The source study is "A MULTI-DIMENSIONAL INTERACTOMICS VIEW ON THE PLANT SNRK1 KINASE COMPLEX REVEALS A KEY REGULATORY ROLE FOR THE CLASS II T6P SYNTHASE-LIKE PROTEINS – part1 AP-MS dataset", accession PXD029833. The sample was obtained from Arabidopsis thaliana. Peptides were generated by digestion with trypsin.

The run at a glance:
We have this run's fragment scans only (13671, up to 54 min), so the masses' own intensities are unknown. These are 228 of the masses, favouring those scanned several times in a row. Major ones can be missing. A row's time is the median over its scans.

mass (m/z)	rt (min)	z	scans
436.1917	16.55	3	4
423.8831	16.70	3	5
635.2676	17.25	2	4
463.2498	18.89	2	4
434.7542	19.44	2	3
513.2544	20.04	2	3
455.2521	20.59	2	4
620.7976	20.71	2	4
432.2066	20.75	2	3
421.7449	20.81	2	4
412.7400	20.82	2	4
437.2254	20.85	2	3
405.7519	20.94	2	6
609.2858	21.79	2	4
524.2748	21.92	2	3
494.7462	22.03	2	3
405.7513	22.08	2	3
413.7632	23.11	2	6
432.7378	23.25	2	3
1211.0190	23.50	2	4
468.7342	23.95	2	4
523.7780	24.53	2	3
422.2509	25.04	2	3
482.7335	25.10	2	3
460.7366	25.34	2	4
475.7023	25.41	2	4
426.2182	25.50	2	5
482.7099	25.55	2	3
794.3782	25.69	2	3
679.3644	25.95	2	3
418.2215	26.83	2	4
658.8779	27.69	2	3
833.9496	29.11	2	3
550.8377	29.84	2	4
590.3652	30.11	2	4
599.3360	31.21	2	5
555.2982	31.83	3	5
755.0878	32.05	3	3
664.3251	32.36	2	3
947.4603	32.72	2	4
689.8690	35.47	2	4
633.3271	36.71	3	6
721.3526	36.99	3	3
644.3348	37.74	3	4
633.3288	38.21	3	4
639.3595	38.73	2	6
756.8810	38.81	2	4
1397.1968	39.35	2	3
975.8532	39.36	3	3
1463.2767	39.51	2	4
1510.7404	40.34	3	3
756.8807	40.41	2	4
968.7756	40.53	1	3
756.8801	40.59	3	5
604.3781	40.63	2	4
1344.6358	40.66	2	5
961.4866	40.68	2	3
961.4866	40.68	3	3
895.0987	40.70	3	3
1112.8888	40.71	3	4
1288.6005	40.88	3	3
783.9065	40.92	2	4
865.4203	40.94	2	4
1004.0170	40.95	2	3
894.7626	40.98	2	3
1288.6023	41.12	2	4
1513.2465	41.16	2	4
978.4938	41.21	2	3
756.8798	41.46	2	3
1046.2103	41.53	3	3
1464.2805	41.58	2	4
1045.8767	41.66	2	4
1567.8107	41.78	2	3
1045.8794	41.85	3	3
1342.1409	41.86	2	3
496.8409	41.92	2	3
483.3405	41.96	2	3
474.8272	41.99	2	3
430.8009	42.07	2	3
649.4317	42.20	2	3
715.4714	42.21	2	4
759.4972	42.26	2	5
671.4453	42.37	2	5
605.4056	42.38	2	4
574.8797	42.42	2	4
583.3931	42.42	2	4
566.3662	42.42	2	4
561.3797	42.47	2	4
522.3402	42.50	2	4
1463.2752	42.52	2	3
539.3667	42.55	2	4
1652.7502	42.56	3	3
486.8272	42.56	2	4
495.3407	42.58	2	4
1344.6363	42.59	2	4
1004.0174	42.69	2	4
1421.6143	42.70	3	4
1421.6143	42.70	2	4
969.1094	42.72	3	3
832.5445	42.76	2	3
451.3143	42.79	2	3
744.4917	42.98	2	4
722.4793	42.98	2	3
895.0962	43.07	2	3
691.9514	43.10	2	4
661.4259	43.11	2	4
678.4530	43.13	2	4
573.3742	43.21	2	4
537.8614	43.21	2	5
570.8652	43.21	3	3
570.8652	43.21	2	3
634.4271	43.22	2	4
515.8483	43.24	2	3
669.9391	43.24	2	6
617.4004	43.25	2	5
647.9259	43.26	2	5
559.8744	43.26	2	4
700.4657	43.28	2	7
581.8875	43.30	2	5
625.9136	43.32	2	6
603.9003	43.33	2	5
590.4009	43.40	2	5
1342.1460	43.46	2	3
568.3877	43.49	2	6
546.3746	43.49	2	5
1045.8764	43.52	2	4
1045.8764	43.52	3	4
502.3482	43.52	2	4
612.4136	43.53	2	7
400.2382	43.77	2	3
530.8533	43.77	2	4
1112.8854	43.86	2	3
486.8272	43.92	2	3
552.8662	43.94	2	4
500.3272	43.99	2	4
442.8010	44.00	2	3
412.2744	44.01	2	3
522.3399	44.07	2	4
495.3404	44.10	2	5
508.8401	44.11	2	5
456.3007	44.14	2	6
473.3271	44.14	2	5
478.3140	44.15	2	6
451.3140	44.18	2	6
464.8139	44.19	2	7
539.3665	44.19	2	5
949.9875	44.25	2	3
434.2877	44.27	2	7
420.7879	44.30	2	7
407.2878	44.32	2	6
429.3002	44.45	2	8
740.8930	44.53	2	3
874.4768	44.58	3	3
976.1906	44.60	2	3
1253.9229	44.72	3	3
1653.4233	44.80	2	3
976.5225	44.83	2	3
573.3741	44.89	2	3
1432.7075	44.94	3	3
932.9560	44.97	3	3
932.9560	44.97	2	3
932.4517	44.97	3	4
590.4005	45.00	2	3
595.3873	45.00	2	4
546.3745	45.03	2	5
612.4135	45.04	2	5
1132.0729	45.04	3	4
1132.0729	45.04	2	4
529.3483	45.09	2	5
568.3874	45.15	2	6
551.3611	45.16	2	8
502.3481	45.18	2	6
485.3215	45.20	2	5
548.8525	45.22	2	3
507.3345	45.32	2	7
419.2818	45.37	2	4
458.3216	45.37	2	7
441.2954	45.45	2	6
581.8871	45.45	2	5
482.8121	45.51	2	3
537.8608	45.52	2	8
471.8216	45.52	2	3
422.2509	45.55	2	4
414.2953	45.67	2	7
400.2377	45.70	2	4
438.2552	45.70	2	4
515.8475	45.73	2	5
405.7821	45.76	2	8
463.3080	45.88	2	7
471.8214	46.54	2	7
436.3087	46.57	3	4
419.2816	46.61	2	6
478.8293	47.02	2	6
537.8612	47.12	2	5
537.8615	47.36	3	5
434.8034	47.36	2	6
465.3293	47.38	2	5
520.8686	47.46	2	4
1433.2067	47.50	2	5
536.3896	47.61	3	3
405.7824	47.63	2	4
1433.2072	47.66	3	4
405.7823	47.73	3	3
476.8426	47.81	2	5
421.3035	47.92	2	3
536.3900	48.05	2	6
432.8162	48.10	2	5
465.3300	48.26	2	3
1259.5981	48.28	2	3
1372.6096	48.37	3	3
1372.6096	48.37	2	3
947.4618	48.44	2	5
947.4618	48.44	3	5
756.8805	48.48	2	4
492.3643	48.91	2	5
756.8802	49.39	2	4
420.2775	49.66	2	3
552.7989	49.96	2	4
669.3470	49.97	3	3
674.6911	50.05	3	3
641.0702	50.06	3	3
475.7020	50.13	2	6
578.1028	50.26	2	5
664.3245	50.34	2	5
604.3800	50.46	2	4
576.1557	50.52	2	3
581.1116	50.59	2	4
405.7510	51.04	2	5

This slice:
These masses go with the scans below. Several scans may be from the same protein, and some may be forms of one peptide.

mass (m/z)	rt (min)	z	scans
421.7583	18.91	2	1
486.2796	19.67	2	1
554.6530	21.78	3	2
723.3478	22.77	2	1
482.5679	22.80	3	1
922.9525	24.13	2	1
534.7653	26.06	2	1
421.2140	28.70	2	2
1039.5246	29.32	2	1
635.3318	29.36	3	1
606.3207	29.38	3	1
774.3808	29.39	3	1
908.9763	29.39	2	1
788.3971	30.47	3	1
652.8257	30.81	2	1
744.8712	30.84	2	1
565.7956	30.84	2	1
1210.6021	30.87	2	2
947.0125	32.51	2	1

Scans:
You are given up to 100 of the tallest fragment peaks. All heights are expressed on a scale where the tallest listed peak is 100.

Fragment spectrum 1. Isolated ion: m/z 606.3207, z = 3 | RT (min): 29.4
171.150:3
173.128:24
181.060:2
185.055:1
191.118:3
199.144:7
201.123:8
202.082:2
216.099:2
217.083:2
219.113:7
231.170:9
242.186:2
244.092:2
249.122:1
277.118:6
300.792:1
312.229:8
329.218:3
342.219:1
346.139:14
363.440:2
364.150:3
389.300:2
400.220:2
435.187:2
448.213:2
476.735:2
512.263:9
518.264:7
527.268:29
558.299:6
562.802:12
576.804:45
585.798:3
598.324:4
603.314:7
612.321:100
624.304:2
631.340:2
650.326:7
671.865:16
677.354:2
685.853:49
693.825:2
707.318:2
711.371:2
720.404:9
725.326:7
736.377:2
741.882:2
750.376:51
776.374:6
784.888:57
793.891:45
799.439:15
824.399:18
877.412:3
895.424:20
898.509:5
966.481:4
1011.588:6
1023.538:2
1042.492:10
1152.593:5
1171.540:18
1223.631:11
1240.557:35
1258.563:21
Peak annotations:
mz,ion
173.128,a2
191.118,int(AF-CO)
201.123,b2
217.083,int(ES)
219.113,int(AF)
231.170,y2
242.186,int(LK)
249.122,int(FE-CO)
277.118,int(FE)
329.218,b3
346.139,int(FES-H2O)
364.150,int(FES)
400.220,int(KPSS)
435.187,int(AFES)
518.264,b10-H2O++
527.268,b10++
576.804,b11++
603.314,b12-H2O++
612.321,b12++
685.853,b13++
750.376,b14++
784.888,b15-H2O++
793.891,b15++
1152.593,b11
1223.631,b12
Call: SLKPSSSHTQVAFESIV (firm)

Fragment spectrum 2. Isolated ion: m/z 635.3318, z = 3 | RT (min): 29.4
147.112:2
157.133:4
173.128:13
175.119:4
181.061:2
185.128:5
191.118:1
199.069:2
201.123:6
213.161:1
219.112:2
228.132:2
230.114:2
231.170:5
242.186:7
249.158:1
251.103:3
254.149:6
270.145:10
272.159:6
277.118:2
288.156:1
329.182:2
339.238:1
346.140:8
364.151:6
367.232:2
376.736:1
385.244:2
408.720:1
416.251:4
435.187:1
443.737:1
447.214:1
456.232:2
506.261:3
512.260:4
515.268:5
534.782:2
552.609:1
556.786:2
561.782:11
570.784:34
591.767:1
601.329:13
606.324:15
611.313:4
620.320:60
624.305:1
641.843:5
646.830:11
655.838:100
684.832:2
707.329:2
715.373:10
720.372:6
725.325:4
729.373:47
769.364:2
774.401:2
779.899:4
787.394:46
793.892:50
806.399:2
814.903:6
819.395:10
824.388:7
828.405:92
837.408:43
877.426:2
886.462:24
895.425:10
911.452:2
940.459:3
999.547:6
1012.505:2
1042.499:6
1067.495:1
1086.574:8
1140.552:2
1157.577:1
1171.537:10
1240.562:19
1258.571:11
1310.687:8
Against scan 1, this peptide measures about 87.03 Da heavier. The peaks in common include scan 1's y2. Moved by the same mass, divided by the ion's charge: scan 1's b2 to 288.156 (b3 here), b3 to 416.251 (b4 here), b10++ to 570.784 (b11++ here), b11++ to 620.320 (b12++ here), b12++ to 655.838 (b13++ here).
Peak annotations:
mz,ion
173.128,int(SL-CO)
191.118,int(AF-CO)
201.123,int(SL)
213.161,y2-H2O
219.112,int(AF)
228.132,int(QV)
230.114,int(TQ)
231.170,y2
242.186,int(LK)
270.145,b3-H2O
277.118,int(FE)
288.156,b3
329.182,int(TQV)
339.238,int(LKP)
346.140,int(FES-H2O)
364.151,int(FES)
416.251,b4
435.187,int(AFES)
456.232,b9++
556.786,y10-H2O++
561.782,b11-H2O++
570.784,b11++
606.324,y17+++
611.313,b12-H2O++
620.320,b12++
646.830,b13-H2O++
655.838,b13++
720.372,b14-H2O++
729.373,b14++
774.401,b8
793.892,b15++
828.405,b16-H2O++
837.408,b16++
911.452,b9
1012.505,b10
1140.552,b11
Call: SSLKPSSSHTQVAFESIV (firm)

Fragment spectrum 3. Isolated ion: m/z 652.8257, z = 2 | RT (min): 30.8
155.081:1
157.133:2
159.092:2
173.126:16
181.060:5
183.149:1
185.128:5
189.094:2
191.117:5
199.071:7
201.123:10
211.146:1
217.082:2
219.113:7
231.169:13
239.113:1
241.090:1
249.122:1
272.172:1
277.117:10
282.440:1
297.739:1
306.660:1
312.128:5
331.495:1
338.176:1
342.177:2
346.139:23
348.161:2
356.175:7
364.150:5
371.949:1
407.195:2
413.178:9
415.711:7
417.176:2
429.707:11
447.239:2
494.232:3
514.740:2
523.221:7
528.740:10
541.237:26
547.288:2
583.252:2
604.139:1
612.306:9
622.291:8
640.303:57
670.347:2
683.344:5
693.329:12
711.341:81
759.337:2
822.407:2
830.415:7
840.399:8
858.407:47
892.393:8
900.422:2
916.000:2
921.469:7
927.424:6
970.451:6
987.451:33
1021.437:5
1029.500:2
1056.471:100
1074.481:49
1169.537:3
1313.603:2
Relative to scan 1, the neutral mass is about 512.30 Da lighter. The peaks in common include that scan's y2. Shifted by that mass, divided by the ion's charge: scan 1's b11 to 640.303 (b6 here), b12 to 711.341 (b7 here), b12++ to 356.175 (b7++ here), b13++ to 429.707 (b8++ here), b14++ to 494.232 (b9++ here).
Peak annotations:
mz,ion
173.126,int(SI-CO)
191.117,int(AF-CO)
199.071,int(ES-H2O)
201.123,int(SI)
217.082,int(ES)
219.113,int(AF)
231.169,y2
239.113,int(HT)
249.122,int(FE-CO)
277.117,int(FE)
312.128,b3
346.139,int(FES-H2O)
356.175,b7++
364.150,int(FES)
413.178,b4
429.707,b8++
447.239,y4
494.232,b9++
523.221,b5-H2O
528.740,b10-H2O++
541.237,b5
612.306,a6
622.291,b6-H2O
640.303,b6
683.344,a7
693.329,b7-H2O
711.341,b7
830.415,a8
840.399,b8-H2O
858.407,b8
987.451,b9
1056.471,b10-H2O
1074.481,b10
1169.537,b11-H2O
Call: SSHTQVAFESIV (firm)

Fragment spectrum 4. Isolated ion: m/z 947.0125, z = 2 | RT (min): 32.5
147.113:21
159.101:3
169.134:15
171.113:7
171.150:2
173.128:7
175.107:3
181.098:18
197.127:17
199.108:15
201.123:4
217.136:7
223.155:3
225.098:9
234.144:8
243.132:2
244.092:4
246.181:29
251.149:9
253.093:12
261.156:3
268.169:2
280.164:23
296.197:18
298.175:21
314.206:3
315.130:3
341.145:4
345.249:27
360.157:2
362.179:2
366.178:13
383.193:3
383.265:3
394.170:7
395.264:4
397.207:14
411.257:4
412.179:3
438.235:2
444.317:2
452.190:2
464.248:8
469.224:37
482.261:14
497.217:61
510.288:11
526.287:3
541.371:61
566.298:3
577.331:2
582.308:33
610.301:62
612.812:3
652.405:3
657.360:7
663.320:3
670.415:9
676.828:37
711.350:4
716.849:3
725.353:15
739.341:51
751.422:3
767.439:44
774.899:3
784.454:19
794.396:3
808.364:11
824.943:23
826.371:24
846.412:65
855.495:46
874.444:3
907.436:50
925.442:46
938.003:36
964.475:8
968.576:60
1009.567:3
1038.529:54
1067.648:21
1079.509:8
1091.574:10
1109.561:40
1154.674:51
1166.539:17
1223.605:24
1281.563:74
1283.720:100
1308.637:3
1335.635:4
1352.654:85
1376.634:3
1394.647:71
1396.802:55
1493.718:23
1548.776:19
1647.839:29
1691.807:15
Peak annotations:
mz,ion
147.113,y1
169.134,int(PV-CO)
197.127,int(PV)
217.136,a2
223.155,int(HL-CO)
225.098,int(DH-CO)
243.132,int(LE)
244.092,int(NE)
246.181,y2
251.149,int(HL)
253.093,int(DH)
296.197,int(PVV)
315.130,int(ANE)
341.145,int(NEP)
345.249,y3
360.157,b3
366.178,int(LDH)
395.264,int(PVVV)
412.179,int(ANEP)
444.317,y4
469.224,a4
497.217,b4
541.371,y5
582.308,a5
610.301,b5
652.405,y6-H2O
670.415,y6
676.828,b12++
711.350,a6
716.849,b13-NH3++
725.353,b13++
739.341,b6
767.439,y14++
774.899,b14++
784.454,y7
808.364,b7-H2O
824.943,y15++
826.371,b7
855.495,y8
907.436,b8-H2O
925.442,b8
938.003,parent-H2O++
968.576,y9
1038.529,b9
1067.648,y10
1109.561,b10
1154.674,y11
1223.605,b11
1283.720,y12
1335.635,b12-NH3
1352.654,b12
1396.802,y13
1548.776,b14
1647.839,b15
Call: MLDHLESVLANEPVVVK (firm)

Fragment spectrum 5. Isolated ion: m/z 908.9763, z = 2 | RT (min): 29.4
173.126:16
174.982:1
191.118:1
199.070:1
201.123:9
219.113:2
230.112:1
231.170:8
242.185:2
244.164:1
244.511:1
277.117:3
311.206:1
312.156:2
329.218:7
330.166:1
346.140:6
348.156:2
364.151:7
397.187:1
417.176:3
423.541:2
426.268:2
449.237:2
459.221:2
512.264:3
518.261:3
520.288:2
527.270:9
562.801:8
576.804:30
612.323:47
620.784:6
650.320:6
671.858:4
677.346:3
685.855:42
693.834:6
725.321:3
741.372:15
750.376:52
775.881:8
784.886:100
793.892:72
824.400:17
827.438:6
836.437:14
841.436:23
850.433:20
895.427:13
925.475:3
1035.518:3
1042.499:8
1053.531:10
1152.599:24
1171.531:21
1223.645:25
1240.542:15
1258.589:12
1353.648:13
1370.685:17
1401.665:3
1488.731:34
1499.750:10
Same neutral mass as scan 1, at another charge and at about the same time. The peaks in common include scan 1's b11, b11++, b12, b12++, b13++, b14++, b15++ and y2.
Peak annotations:
mz,ion
173.126,a2
191.118,int(AF-CO)
201.123,b2
219.113,int(AF)
230.112,int(TQ)
231.170,y2
242.185,int(LK)
277.117,int(FE)
311.206,b3-H2O
312.156,int(ESI-H2O)
329.218,b3
330.166,int(ESI)
346.140,int(FES-H2O)
348.156,int(AFE)
364.151,int(FES)
426.268,b4
518.261,b10-H2O++
527.270,b10++
576.804,b11++
612.323,b12++
677.346,b13-NH3++
685.855,b13++
741.372,b14-H2O++
750.376,b14++
784.886,b15-H2O++
793.892,b15++
841.436,b16-H2O++
850.433,b16++
925.475,b9
1035.518,b10-H2O
1053.531,b10
1152.599,b11
1223.645,b12
1488.731,y14
1499.750,b14
Call: SLKPSSSHTQVAFESIV (firm)

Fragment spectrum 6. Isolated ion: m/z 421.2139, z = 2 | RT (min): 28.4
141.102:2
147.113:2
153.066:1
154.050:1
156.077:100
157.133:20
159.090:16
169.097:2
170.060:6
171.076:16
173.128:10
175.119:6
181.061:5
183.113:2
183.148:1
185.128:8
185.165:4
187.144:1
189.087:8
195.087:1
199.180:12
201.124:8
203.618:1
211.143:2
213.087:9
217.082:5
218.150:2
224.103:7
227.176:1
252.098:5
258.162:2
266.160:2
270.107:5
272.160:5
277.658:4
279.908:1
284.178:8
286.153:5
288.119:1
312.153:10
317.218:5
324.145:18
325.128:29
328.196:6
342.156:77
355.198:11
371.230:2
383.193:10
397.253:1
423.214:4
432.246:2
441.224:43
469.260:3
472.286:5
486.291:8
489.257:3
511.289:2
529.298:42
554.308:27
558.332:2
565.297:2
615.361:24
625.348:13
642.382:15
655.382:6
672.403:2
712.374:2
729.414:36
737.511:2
Peak annotations:
mz,ion
156.077,y1
157.133,int(AL-CO)
159.090,Imm-W
185.128,int(AL)
189.087,a2
217.082,b2
258.162,int(VW-CO)
270.107,b3-H2O
272.160,int(SAL)
277.658,y4++
286.153,int(VW)
288.119,b3
324.145,y2-H2O
342.156,y2
371.230,int(SALV)
383.193,b4-H2O
423.214,y3-H2O
441.224,y3
554.308,y4
625.348,y5
712.374,y6
Call: ESALVWH (firm)

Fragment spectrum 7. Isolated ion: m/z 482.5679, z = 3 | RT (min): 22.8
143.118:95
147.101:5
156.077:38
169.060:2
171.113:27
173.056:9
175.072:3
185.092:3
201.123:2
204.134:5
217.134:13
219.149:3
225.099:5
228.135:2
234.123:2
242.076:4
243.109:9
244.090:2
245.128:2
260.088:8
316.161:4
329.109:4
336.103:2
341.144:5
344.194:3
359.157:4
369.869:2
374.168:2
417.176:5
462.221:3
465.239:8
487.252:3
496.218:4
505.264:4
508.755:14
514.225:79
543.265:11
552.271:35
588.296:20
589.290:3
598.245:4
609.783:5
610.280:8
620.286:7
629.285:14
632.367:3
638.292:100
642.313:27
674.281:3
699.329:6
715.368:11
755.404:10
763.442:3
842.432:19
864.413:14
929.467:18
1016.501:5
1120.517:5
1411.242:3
Peak annotations:
mz,ion
143.118,a2
156.077,y1
171.113,b2
173.056,int(GD)
175.072,int(SS)
185.092,int(PS)
201.123,int(SL)
225.099,y2-H2O
228.135,b3
242.076,int(GDS-H2O)
243.109,y2
260.088,int(GDS)
359.157,int(PSSS)
417.176,y4
465.239,y9++
496.218,y5-H2O
508.755,y10++
514.225,y5
543.265,y11-H2O++
552.271,y11++
609.783,y12++
629.285,y13-H2O++
638.292,y13++
642.313,y6
755.404,y7
842.432,y8
929.467,y9
1016.501,y10
Call: GLGDSSSSLKPSSSH (firm)

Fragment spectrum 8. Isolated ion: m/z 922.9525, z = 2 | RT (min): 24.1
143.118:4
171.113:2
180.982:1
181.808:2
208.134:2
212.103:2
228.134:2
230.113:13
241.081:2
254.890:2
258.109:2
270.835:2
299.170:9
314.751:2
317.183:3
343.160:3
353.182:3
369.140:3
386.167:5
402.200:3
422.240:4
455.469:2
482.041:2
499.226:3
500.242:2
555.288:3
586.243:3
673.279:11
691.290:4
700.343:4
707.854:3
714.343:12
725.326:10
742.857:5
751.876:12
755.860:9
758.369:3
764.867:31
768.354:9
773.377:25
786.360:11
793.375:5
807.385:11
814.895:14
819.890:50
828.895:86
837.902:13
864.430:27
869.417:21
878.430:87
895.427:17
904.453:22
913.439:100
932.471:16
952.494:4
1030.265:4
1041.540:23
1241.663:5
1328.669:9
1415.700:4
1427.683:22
Compared with scan 7, this peptide measures about 399.21 Da heavier. Recurring here: scan 7's b2 and b3. Shifted by that mass, divided by the ion's charge: scan 7's y1 to 555.288 (y5 here), y5 to 913.439 (y9 here), y6 to 1041.540 (y10 here), y9 to 1328.669 (y13 here), y11++ to 751.876 (y15++ here).
Peak annotations:
mz,ion
143.118,a2
171.113,b2
212.103,int(TQ-H2O)
228.134,b3
230.113,int(TQ)
299.170,y3-H2O
317.183,y3
343.160,b4
555.288,y5
586.243,b7-H2O
673.279,b8-H2O
691.290,b8
714.343,b15++
751.876,y15++
755.860,b16-H2O++
764.867,b16++
786.360,b9-H2O
819.890,b17-H2O++
828.895,b17++
837.902,y17++
869.417,b18-H2O++
878.430,b18++
895.427,y9-H2O
913.439,y9
932.471,b10
1041.540,y10
1328.669,y13
1427.683,b15
Call: GLGDSSSSLKPSSSHTQVA (firm)

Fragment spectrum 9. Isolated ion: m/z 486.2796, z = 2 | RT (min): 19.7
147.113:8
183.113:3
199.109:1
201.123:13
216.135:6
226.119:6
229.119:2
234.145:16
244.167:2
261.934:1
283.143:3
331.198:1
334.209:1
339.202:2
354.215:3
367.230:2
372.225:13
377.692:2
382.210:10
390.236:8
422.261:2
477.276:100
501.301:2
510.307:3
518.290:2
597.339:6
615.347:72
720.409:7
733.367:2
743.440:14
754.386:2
Peak annotations:
mz,ion
147.113,y1
201.123,a2
216.135,y2-H2O
226.119,int(PQ)
229.119,b2
234.145,y2
283.143,int(PQG)
339.202,b3-H2O
354.215,int(KPQ)
372.225,y7++
382.210,int(PQGV)
390.236,y4
477.276,parent-H2O++
518.290,y5
597.339,y6-H2O
615.347,y6
720.409,b7-H2O
743.440,y7
Call: EVKPQGVSK (firm)

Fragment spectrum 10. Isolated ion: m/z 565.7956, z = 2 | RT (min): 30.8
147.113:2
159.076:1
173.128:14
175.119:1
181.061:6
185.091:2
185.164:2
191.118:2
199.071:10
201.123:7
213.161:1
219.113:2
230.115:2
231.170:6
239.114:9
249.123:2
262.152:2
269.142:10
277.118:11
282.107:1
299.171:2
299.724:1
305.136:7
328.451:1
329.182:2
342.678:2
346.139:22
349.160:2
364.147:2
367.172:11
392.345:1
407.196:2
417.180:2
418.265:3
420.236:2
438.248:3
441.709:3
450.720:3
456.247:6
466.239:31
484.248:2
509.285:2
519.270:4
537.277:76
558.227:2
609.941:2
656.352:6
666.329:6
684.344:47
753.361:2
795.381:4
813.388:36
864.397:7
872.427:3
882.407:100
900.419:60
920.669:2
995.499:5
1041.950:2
Against scan 3, the neutral mass is about 174.06 Da lighter. Recurring here: that scan's y2. Shifted by that mass, divided by the ion's charge: that scan's b4 to 239.114 (b2 here), b5 to 367.172 (b3 here), b6 to 466.239 (b4 here), b7 to 537.277 (b5 here), b7++ to 269.142 (b5++ here).
Peak annotations:
mz,ion
173.128,int(SI-CO)
191.118,int(AF-CO)
201.123,int(SI)
213.161,y2-H2O
219.113,int(AF)
230.115,int(TQ)
231.170,y2
239.114,b2
249.123,int(FE-CO)
269.142,b5++
277.118,int(FE)
299.171,int(QVA)
329.182,int(TQV)
342.678,b6++
346.139,int(FES-H2O)
349.160,b3-H2O
364.147,int(FES)
367.172,b3
407.196,b7++
438.248,a4
441.709,b8-H2O++
466.239,b4
509.285,a5
519.270,b5-H2O
537.277,b5
656.352,a6
666.329,b6-H2O
684.344,b6
795.381,b7-H2O
813.388,b7
872.427,a8
882.407,b8-H2O
900.419,b8
995.499,b9-H2O
Call: HTQVAFESIV (firm)

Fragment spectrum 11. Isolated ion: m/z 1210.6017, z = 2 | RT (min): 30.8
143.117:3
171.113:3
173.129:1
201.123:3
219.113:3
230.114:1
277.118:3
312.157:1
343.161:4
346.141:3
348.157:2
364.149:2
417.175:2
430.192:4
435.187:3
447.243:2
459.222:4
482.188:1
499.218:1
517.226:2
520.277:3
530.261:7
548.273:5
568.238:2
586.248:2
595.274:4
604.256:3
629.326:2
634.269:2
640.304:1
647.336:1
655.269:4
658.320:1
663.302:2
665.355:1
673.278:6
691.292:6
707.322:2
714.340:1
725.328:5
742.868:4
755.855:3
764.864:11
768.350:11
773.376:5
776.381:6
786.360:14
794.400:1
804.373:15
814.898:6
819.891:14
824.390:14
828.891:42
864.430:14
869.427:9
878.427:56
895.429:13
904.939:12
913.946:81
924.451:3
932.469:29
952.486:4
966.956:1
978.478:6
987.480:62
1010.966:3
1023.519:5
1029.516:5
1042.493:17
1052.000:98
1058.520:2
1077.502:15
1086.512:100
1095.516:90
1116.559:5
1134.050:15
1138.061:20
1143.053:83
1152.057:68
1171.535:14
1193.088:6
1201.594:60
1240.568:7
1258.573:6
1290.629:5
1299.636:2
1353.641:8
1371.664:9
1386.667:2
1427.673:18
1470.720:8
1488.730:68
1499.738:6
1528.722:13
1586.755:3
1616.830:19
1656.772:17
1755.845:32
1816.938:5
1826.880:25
Against scan 2, this peptide measures about 516.22 Da heavier. Moved by the same mass, divided by the ion's charge: scan 2's b3 to 804.373 (b9 here), b4 to 932.469 (b10 here), b9 to 1427.673 (b15 here), b9++ to 714.340 (b15++ here), b10 to 1528.722 (b16 here).
Peak annotations:
mz,ion
143.117,a2
171.113,b2
173.129,int(SL-CO)
201.123,int(SL)
219.113,int(AF)
230.114,int(TQ)
277.118,int(FE)
343.161,b4
346.141,int(FES-H2O)
348.157,int(AFE)
364.149,int(FES)
430.192,b5
435.187,int(AFES)
447.243,y4
499.218,b6-H2O
517.226,b6
586.248,b7-H2O
604.256,b7
647.336,y6-H2O
665.355,y6
673.278,b8-H2O
691.292,b8
714.340,b15++
755.855,b16-H2O++
764.864,b16++
776.381,a9
786.360,b9-H2O
804.373,b9
819.891,b17-H2O++
828.891,b17++
869.427,b18-H2O++
878.427,b18++
904.939,b19-H2O++
913.946,b19++
932.469,b10
952.486,y18++
978.478,b20-H2O++
987.480,b20++
1029.516,b11
1052.000,b21++
1086.512,b22-H2O++
1095.516,b22++
1116.559,b12
1143.053,b23-H2O++
1152.057,b23++
1201.594,parent-H2O++
1427.673,b15
1470.720,y14-H2O
1488.730,y14
1528.722,b16
1616.830,y15
1656.772,b17
1755.845,b18
1816.938,y17
1826.880,b19
Call: GLGDSSSSLKPSSSHTQVAFESIV (firm)

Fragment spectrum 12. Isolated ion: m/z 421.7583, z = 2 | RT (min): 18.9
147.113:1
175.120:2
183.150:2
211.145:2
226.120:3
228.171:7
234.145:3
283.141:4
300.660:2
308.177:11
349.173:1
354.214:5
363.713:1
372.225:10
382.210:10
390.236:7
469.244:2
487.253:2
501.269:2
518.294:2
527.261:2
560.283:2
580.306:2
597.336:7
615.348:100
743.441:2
Relative to scan 9, this peptide measures about 129.04 Da lighter. Recurring here: scan 9's y1, y2, y4, y5, y6, y7 and y7++.
Peak annotations:
mz,ion
147.113,y1
211.145,b2-NH3
226.120,int(PQ)
228.171,b2
234.145,y2
283.141,int(PQG)
308.177,y6++
354.214,int(KPQ)
363.713,y7-NH3++
372.225,y7++
382.210,int(PQGV)
390.236,y4
469.244,int(PQGVS)
501.269,y5-NH3
518.294,y5
597.336,y6-H2O
615.348,y6
743.441,y7
Call: VKPQGVSK (firm)

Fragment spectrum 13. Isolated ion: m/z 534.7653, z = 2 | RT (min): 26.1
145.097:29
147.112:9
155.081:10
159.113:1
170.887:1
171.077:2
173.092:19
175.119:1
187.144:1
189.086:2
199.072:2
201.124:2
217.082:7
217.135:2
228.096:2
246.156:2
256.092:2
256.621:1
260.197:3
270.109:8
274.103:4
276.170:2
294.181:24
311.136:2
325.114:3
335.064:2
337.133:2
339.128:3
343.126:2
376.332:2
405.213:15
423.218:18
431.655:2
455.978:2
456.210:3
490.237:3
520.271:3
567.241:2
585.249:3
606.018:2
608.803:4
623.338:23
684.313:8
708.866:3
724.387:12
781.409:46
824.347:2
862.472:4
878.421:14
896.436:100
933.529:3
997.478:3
Peak annotations:
mz,ion
145.097,a2
147.112,y1
155.081,b2-H2O
171.077,int(TS-H2O)
173.092,b2
189.086,int(TS)
199.072,int(TD-H2O)
201.124,int(SI)
217.082,int(TD)
256.092,int(TDG-H2O)
270.109,b3-H2O
274.103,int(TDG)
276.170,y2-H2O
294.181,y2
405.213,y3-H2O
423.218,y3
490.237,y9-H2O++
623.338,y5
724.387,y6
781.409,y7
878.421,y8-H2O
896.436,y8
997.478,y9
Call: ATDGTSIEFK (firm)

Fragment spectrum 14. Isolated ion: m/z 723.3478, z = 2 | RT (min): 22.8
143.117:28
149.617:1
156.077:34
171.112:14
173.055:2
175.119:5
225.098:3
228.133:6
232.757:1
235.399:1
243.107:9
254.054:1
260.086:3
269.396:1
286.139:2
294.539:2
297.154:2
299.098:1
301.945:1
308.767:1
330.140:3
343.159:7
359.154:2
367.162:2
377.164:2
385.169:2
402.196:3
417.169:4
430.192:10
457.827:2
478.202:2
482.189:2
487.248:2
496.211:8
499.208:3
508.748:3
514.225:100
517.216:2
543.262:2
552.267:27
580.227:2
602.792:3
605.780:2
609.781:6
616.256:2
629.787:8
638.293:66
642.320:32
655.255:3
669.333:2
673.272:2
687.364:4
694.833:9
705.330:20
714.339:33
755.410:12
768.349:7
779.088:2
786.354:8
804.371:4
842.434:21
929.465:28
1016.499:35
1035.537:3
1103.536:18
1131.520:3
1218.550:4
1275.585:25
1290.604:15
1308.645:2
The same neutral mass as scan 7, at another charge and at about the same time. Shared peaks include that scan's y7, y8, y9, y10, y10++, y11++, y12++ and y13++.
Peak annotations:
mz,ion
143.117,a2
156.077,y1
171.112,b2
173.055,int(GD)
225.098,y2-H2O
228.133,b3
243.107,y2
260.086,int(GDS)
286.139,int(LGD)
330.140,y3
343.159,b4
359.154,int(PSSS)
402.196,a5
417.169,y4
430.192,b5
496.211,y5-H2O
499.208,b6-H2O
508.748,y10++
514.225,y5
517.216,b6
543.262,y11-H2O++
552.267,y11++
609.781,y12++
629.787,y13-NH3++
638.293,y13++
642.320,y6
673.272,b8-H2O
694.833,y14++
714.339,parent-H2O++
755.410,y7
786.354,b9-H2O
804.371,b9
842.434,y8
929.465,y9
1016.499,y10
1103.536,y11
1218.550,y12
1275.585,y13
1290.604,b14
Call: GLGDSSSSLKPSSSH (firm)

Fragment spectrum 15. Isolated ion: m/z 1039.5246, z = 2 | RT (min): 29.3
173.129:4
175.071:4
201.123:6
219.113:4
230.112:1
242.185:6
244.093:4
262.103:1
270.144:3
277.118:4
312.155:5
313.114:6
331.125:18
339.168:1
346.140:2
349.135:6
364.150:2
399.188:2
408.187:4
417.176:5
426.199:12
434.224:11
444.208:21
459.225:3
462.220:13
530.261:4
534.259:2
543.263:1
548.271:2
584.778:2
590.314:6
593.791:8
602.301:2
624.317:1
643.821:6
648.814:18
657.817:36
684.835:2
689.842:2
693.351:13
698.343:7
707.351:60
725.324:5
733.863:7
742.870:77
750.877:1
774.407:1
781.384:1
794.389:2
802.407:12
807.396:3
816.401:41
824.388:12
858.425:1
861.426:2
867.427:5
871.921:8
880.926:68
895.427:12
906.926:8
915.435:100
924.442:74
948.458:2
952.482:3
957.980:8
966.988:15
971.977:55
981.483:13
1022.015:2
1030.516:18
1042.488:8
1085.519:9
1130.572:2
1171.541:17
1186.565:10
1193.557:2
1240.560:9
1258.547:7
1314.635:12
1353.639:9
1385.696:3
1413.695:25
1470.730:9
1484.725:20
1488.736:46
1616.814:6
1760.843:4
Relative to scan 2, this peptide measures about 174.06 Da heavier. Shifted by that mass, divided by the ion's charge: that scan's b3 to 462.220 (b5 here), b4 to 590.314 (b6 here), b8 to 948.458 (b10 here), b9 to 1085.519 (b11 here), b9++ to 543.263 (b11++ here).
Peak annotations:
mz,ion
173.129,int(SL-CO)
175.071,b2
201.123,int(SL)
219.113,int(AF)
230.112,int(TQ)
242.185,int(LK)
244.093,b3-H2O
262.103,b3
277.118,int(FE)
331.125,b4-H2O
346.140,int(FES-H2O)
349.135,b4
364.150,int(FES)
434.224,a5
444.208,b5-H2O
462.220,b5
534.259,b11-H2O++
543.263,b11++
584.778,b12-H2O++
590.314,b6
593.791,b12++
643.821,y12-H2O++
648.814,b13-H2O++
657.817,b13++
698.343,b14-H2O++
707.351,b14++
733.863,b15-H2O++
742.870,b15++
774.407,b8
807.396,b16-H2O++
816.401,b16++
861.426,b9
871.921,b17-H2O++
880.926,b17++
915.435,b18-H2O++
924.442,b18++
948.458,b10
952.482,y18++
971.977,b19-H2O++
1030.516,parent-H2O++
1085.519,b11
1130.572,y10
1186.565,b12
1314.635,b13
1385.696,a14
1413.695,b14
1470.730,y14-H2O
1484.725,b15
1488.736,y14
1616.814,y15
1760.843,b17
Call: SSSSLKPSSSHTQVAFESIV (firm)

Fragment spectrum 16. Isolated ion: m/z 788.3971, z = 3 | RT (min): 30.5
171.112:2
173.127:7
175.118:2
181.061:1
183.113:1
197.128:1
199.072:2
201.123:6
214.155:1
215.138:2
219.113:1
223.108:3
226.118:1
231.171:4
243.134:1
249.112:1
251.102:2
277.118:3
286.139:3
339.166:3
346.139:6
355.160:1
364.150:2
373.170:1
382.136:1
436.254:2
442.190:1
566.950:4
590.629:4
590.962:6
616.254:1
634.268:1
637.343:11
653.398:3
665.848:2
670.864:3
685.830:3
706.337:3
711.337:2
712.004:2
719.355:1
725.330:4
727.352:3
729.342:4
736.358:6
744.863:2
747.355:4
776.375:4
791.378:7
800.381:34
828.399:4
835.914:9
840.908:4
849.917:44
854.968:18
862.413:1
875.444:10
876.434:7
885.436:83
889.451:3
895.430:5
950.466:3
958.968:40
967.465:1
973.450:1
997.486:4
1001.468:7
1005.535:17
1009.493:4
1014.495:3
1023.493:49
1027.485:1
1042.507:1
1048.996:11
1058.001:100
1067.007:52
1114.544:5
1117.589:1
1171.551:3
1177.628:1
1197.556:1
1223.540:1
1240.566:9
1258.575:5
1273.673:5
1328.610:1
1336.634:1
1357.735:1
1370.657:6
Relative to scan 11, this peptide measures about 57.02 Da lighter. Moved by the same mass: scan 11's b4 to 286.139 (b3 here), b5 to 373.170 (b4 here), b8 to 634.268 (b7 here), b9 to 747.355 (b8 here), b10 to 875.444 (b9 here).
Peak annotations:
mz,ion
171.112,b2
173.127,int(SL-CO)
183.113,int(SL-H2O)
201.123,int(SL)
219.113,int(AF)
231.171,y2
277.118,int(FE)
286.139,b3
346.139,int(FES-H2O)
355.160,b4-H2O
364.150,int(FES)
373.170,b4
442.190,b5-H2O
616.254,b7-H2O
634.268,b7
685.830,b14++
719.355,a8
727.352,b15-H2O++
729.342,b8-H2O
736.358,b15++
744.863,y14++
747.355,b8
791.378,b16-H2O++
800.381,b16++
840.908,b17-H2O++
849.917,b17++
875.444,b9
876.434,b18-H2O++
885.436,b18++
950.466,b19-NH3++
958.968,b19++
1014.495,b20-H2O++
1023.493,b20++
1042.507,b11-NH3
1058.001,b21-H2O++
1067.007,b21++
1114.544,b22-H2O++
1370.657,b14
Call: LGDSSSSLKPSSSHTQVAFESIV (firm)

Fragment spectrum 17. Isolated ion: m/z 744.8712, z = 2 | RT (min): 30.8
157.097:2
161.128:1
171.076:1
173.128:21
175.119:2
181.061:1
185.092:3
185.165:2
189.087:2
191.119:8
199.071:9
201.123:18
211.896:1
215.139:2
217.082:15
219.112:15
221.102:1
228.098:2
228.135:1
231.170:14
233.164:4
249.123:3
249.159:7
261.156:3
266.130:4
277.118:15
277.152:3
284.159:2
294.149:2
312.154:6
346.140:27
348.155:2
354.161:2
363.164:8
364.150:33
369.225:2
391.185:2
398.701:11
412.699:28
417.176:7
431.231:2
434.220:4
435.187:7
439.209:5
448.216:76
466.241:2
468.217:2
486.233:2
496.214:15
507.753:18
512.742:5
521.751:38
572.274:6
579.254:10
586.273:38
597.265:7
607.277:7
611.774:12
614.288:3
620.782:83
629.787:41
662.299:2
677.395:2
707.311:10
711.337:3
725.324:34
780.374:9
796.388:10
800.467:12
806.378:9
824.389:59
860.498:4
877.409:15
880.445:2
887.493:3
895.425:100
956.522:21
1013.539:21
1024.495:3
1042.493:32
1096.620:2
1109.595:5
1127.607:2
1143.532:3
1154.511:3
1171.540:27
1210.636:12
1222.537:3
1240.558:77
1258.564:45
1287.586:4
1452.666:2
Compared with scan 3, this peptide measures about 184.09 Da heavier. Recurring here: scan 3's y2. Shifted by that mass: that scan's b3 to 496.214 (b5 here), b4 to 597.265 (b6 here), b5 to 725.324 (b7 here), b6 to 824.389 (b8 here), b7 to 895.425 (b9 here).
Peak annotations:
mz,ion
157.097,a2
173.128,int(SI-CO)
185.092,b2
189.087,int(ES-CO)
191.119,int(AF-CO)
199.071,int(ES-H2O)
201.123,int(SI)
217.082,int(ES)
219.112,int(AF)
228.135,int(QV)
231.170,y2
249.123,int(FE-CO)
277.118,int(FE)
346.140,int(FES-H2O)
348.155,int(AFE)
354.161,b7-H2O++
363.164,b7++
364.150,int(FES)
412.699,b8++
435.187,int(AFES)
439.209,b9-H2O++
448.216,b9++
466.241,int(HTQV)
468.217,a5
496.214,b5
512.742,b10-H2O++
521.751,b10++
579.254,b6-H2O
586.273,b11++
597.265,b6
620.782,b12-H2O++
629.787,b12++
707.311,b7-H2O
725.324,b7
806.378,b8-H2O
824.389,b8
877.409,b9-H2O
895.425,b9
1042.493,b10
1154.511,b11-NH3
1171.540,b11
1240.558,b12-H2O
1258.564,b12
Call: PSSSHTQVAFESIV (firm)

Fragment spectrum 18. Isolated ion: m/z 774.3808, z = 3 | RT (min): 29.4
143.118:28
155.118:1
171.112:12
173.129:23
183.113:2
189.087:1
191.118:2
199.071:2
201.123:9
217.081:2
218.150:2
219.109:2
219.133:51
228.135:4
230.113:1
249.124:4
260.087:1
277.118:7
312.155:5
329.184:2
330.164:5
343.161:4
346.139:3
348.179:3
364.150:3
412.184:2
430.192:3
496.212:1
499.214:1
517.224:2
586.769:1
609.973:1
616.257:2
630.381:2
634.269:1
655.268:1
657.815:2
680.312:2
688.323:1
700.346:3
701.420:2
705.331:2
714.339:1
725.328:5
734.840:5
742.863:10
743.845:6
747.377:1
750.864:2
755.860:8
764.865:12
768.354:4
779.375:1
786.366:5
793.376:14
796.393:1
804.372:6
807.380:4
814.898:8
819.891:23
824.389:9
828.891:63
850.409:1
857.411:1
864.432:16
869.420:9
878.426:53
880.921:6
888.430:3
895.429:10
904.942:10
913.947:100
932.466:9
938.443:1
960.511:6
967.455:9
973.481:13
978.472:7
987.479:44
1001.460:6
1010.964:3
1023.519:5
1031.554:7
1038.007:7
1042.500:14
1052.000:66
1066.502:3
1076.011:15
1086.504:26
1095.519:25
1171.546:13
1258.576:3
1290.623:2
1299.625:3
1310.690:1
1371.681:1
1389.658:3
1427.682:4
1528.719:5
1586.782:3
Against scan 11, this peptide measures about 99.07 Da lighter. The peaks in common include scan 11's b16, b16++, b17++, b18++, b19++, b20++, b21++ and b22++. Shifted by that mass: that scan's y4 to 348.179 (y3 here), y14 to 1389.658 (y13 here).
Peak annotations:
mz,ion
143.118,a2
171.112,b2
189.087,int(ES-CO)
199.071,int(ES-H2O)
201.123,y2-H2O
217.081,int(ES)
219.133,y2
228.135,b3
230.113,int(TQ)
249.124,int(FE-CO)
260.087,int(GDS)
277.118,int(FE)
329.184,int(TQV)
330.164,y3-H2O
343.161,b4
346.139,int(FES-H2O)
348.179,y3
364.150,int(FES)
412.184,b5-H2O
430.192,b5
496.212,int(PSSSH)
499.214,b6-H2O
517.224,b6
705.331,b15-H2O++
714.339,b15++
750.864,y14-NH3++
755.860,b16-H2O++
764.865,b16++
786.366,b9-H2O
804.372,b9
819.891,b17-H2O++
828.891,b17++
869.420,b18-H2O++
878.426,b18++
904.942,b19-H2O++
913.947,b19++
932.466,b10
978.472,b20-H2O++
987.479,b20++
1052.000,b21++
1076.011,y21++
1086.504,b22-H2O++
1095.519,b22++
1290.623,b14
1389.658,y13
1427.682,b15
1528.719,b16
Call: GLGDSSSSLKPSSSHTQVAFESI (firm)

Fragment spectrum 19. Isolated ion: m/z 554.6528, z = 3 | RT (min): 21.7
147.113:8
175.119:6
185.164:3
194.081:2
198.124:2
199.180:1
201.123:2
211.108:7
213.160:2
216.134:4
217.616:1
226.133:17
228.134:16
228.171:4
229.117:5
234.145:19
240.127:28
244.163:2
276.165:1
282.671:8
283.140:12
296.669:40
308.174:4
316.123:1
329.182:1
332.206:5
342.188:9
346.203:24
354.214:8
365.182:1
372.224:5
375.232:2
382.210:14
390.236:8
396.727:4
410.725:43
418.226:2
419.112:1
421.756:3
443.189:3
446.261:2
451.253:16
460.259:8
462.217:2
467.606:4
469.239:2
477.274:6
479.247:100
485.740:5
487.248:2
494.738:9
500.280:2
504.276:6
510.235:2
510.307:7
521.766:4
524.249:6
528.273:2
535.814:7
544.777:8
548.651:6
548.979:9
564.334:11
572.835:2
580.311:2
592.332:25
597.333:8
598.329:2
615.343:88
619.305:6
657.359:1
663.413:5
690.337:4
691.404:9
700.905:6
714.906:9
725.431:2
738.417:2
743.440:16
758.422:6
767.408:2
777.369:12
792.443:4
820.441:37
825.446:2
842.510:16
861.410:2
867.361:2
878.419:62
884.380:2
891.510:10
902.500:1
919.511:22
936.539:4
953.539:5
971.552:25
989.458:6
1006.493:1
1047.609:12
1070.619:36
Compared with scan 9, this peptide measures about 690.39 Da heavier. Recurring here: that scan's y1, y2, y4, y6, y7 and y7++. Shifted by that mass: that scan's b2 to 919.511 (b8 here).
Peak annotations:
mz,ion
147.113,y1
185.164,int(IV-CO)
201.123,int(VE-CO)
211.108,int(VE-H2O)
213.160,int(IV)
216.134,y2-H2O
228.171,int(VK)
229.117,int(VE)
234.145,y2
240.127,b4++
283.140,int(PQG)
296.669,b5++
308.174,y6++
342.188,b3
346.203,b6++
354.214,int(KPQ)
372.224,y7++
382.210,int(PQGV)
390.236,y4
410.725,b7++
421.756,y8++
451.253,b8-H2O++
460.259,b8++
462.217,b4-NH3
469.239,int(PQGVS)
477.274,y9-H2O++
479.247,b4
500.280,y5-H2O
535.814,y10++
548.651,parent-H2O+++
548.979,parent-NH3+++
564.334,a5
572.835,b10++
592.332,b5
597.333,y6-H2O
615.343,y6
691.404,b6
714.906,b13++
725.431,y7-H2O
743.440,y7
758.422,b14++
792.443,a7
820.441,b7
842.510,y8
891.510,a8
919.511,b8
953.539,y9-H2O
971.552,y9
1047.609,b9
1070.619,y10
Call: RGQHIVEVKPQGVSK (firm)

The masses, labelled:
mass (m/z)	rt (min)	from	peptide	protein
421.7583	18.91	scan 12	VKPQGVSK	TPS8 (or a close relative)
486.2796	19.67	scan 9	EVKPQGVSK	TPS8 (or a close relative)
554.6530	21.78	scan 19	RGQHIVEVKPQGVSK	TPS8 (or a close relative)
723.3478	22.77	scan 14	GLGDSSSSLKPSSSH	TPS8
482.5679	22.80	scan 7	GLGDSSSSLKPSSSH	TPS8
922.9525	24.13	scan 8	GLGDSSSSLKPSSSHTQVA	TPS8
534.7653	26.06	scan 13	ATDGTSIEFK	TPS8
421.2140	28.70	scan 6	ESALVWH	TPS8 (or a close relative)
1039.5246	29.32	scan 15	SSSSLKPSSSHTQVAFESIV	TPS8
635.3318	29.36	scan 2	SSLKPSSSHTQVAFESIV	TPS8
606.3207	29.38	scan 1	SLKPSSSHTQVAFESIV	TPS8
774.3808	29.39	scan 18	GLGDSSSSLKPSSSHTQVAFESI	TPS8
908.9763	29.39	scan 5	SLKPSSSHTQVAFESIV	TPS8
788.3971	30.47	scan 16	LGDSSSSLKPSSSHTQVAFESIV	TPS8
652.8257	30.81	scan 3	SSHTQVAFESIV	TPS8
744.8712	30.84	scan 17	PSSSHTQVAFESIV	TPS8
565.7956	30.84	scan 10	HTQVAFESIV	TPS8
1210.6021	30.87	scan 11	GLGDSSSSLKPSSSHTQVAFESIV	TPS8
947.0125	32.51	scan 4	MLDHLESVLANEPVVVK	TPS8

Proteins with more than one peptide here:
- Scans 1, 2, 3, 4, 5, 6, 7, 8, 9, 10, 11, 12, 13, 14, 15, 16, 17, 18 and 19: 17 peptides of Probable alpha,alpha-trehalose-phosphate synthase [UDP-forming] 8 (TPS8, Q0WUI9). These scans cover residues 690-706, 722-753 and 833-856 of its 856 residues. 4 of the peptides could also come from a close relative.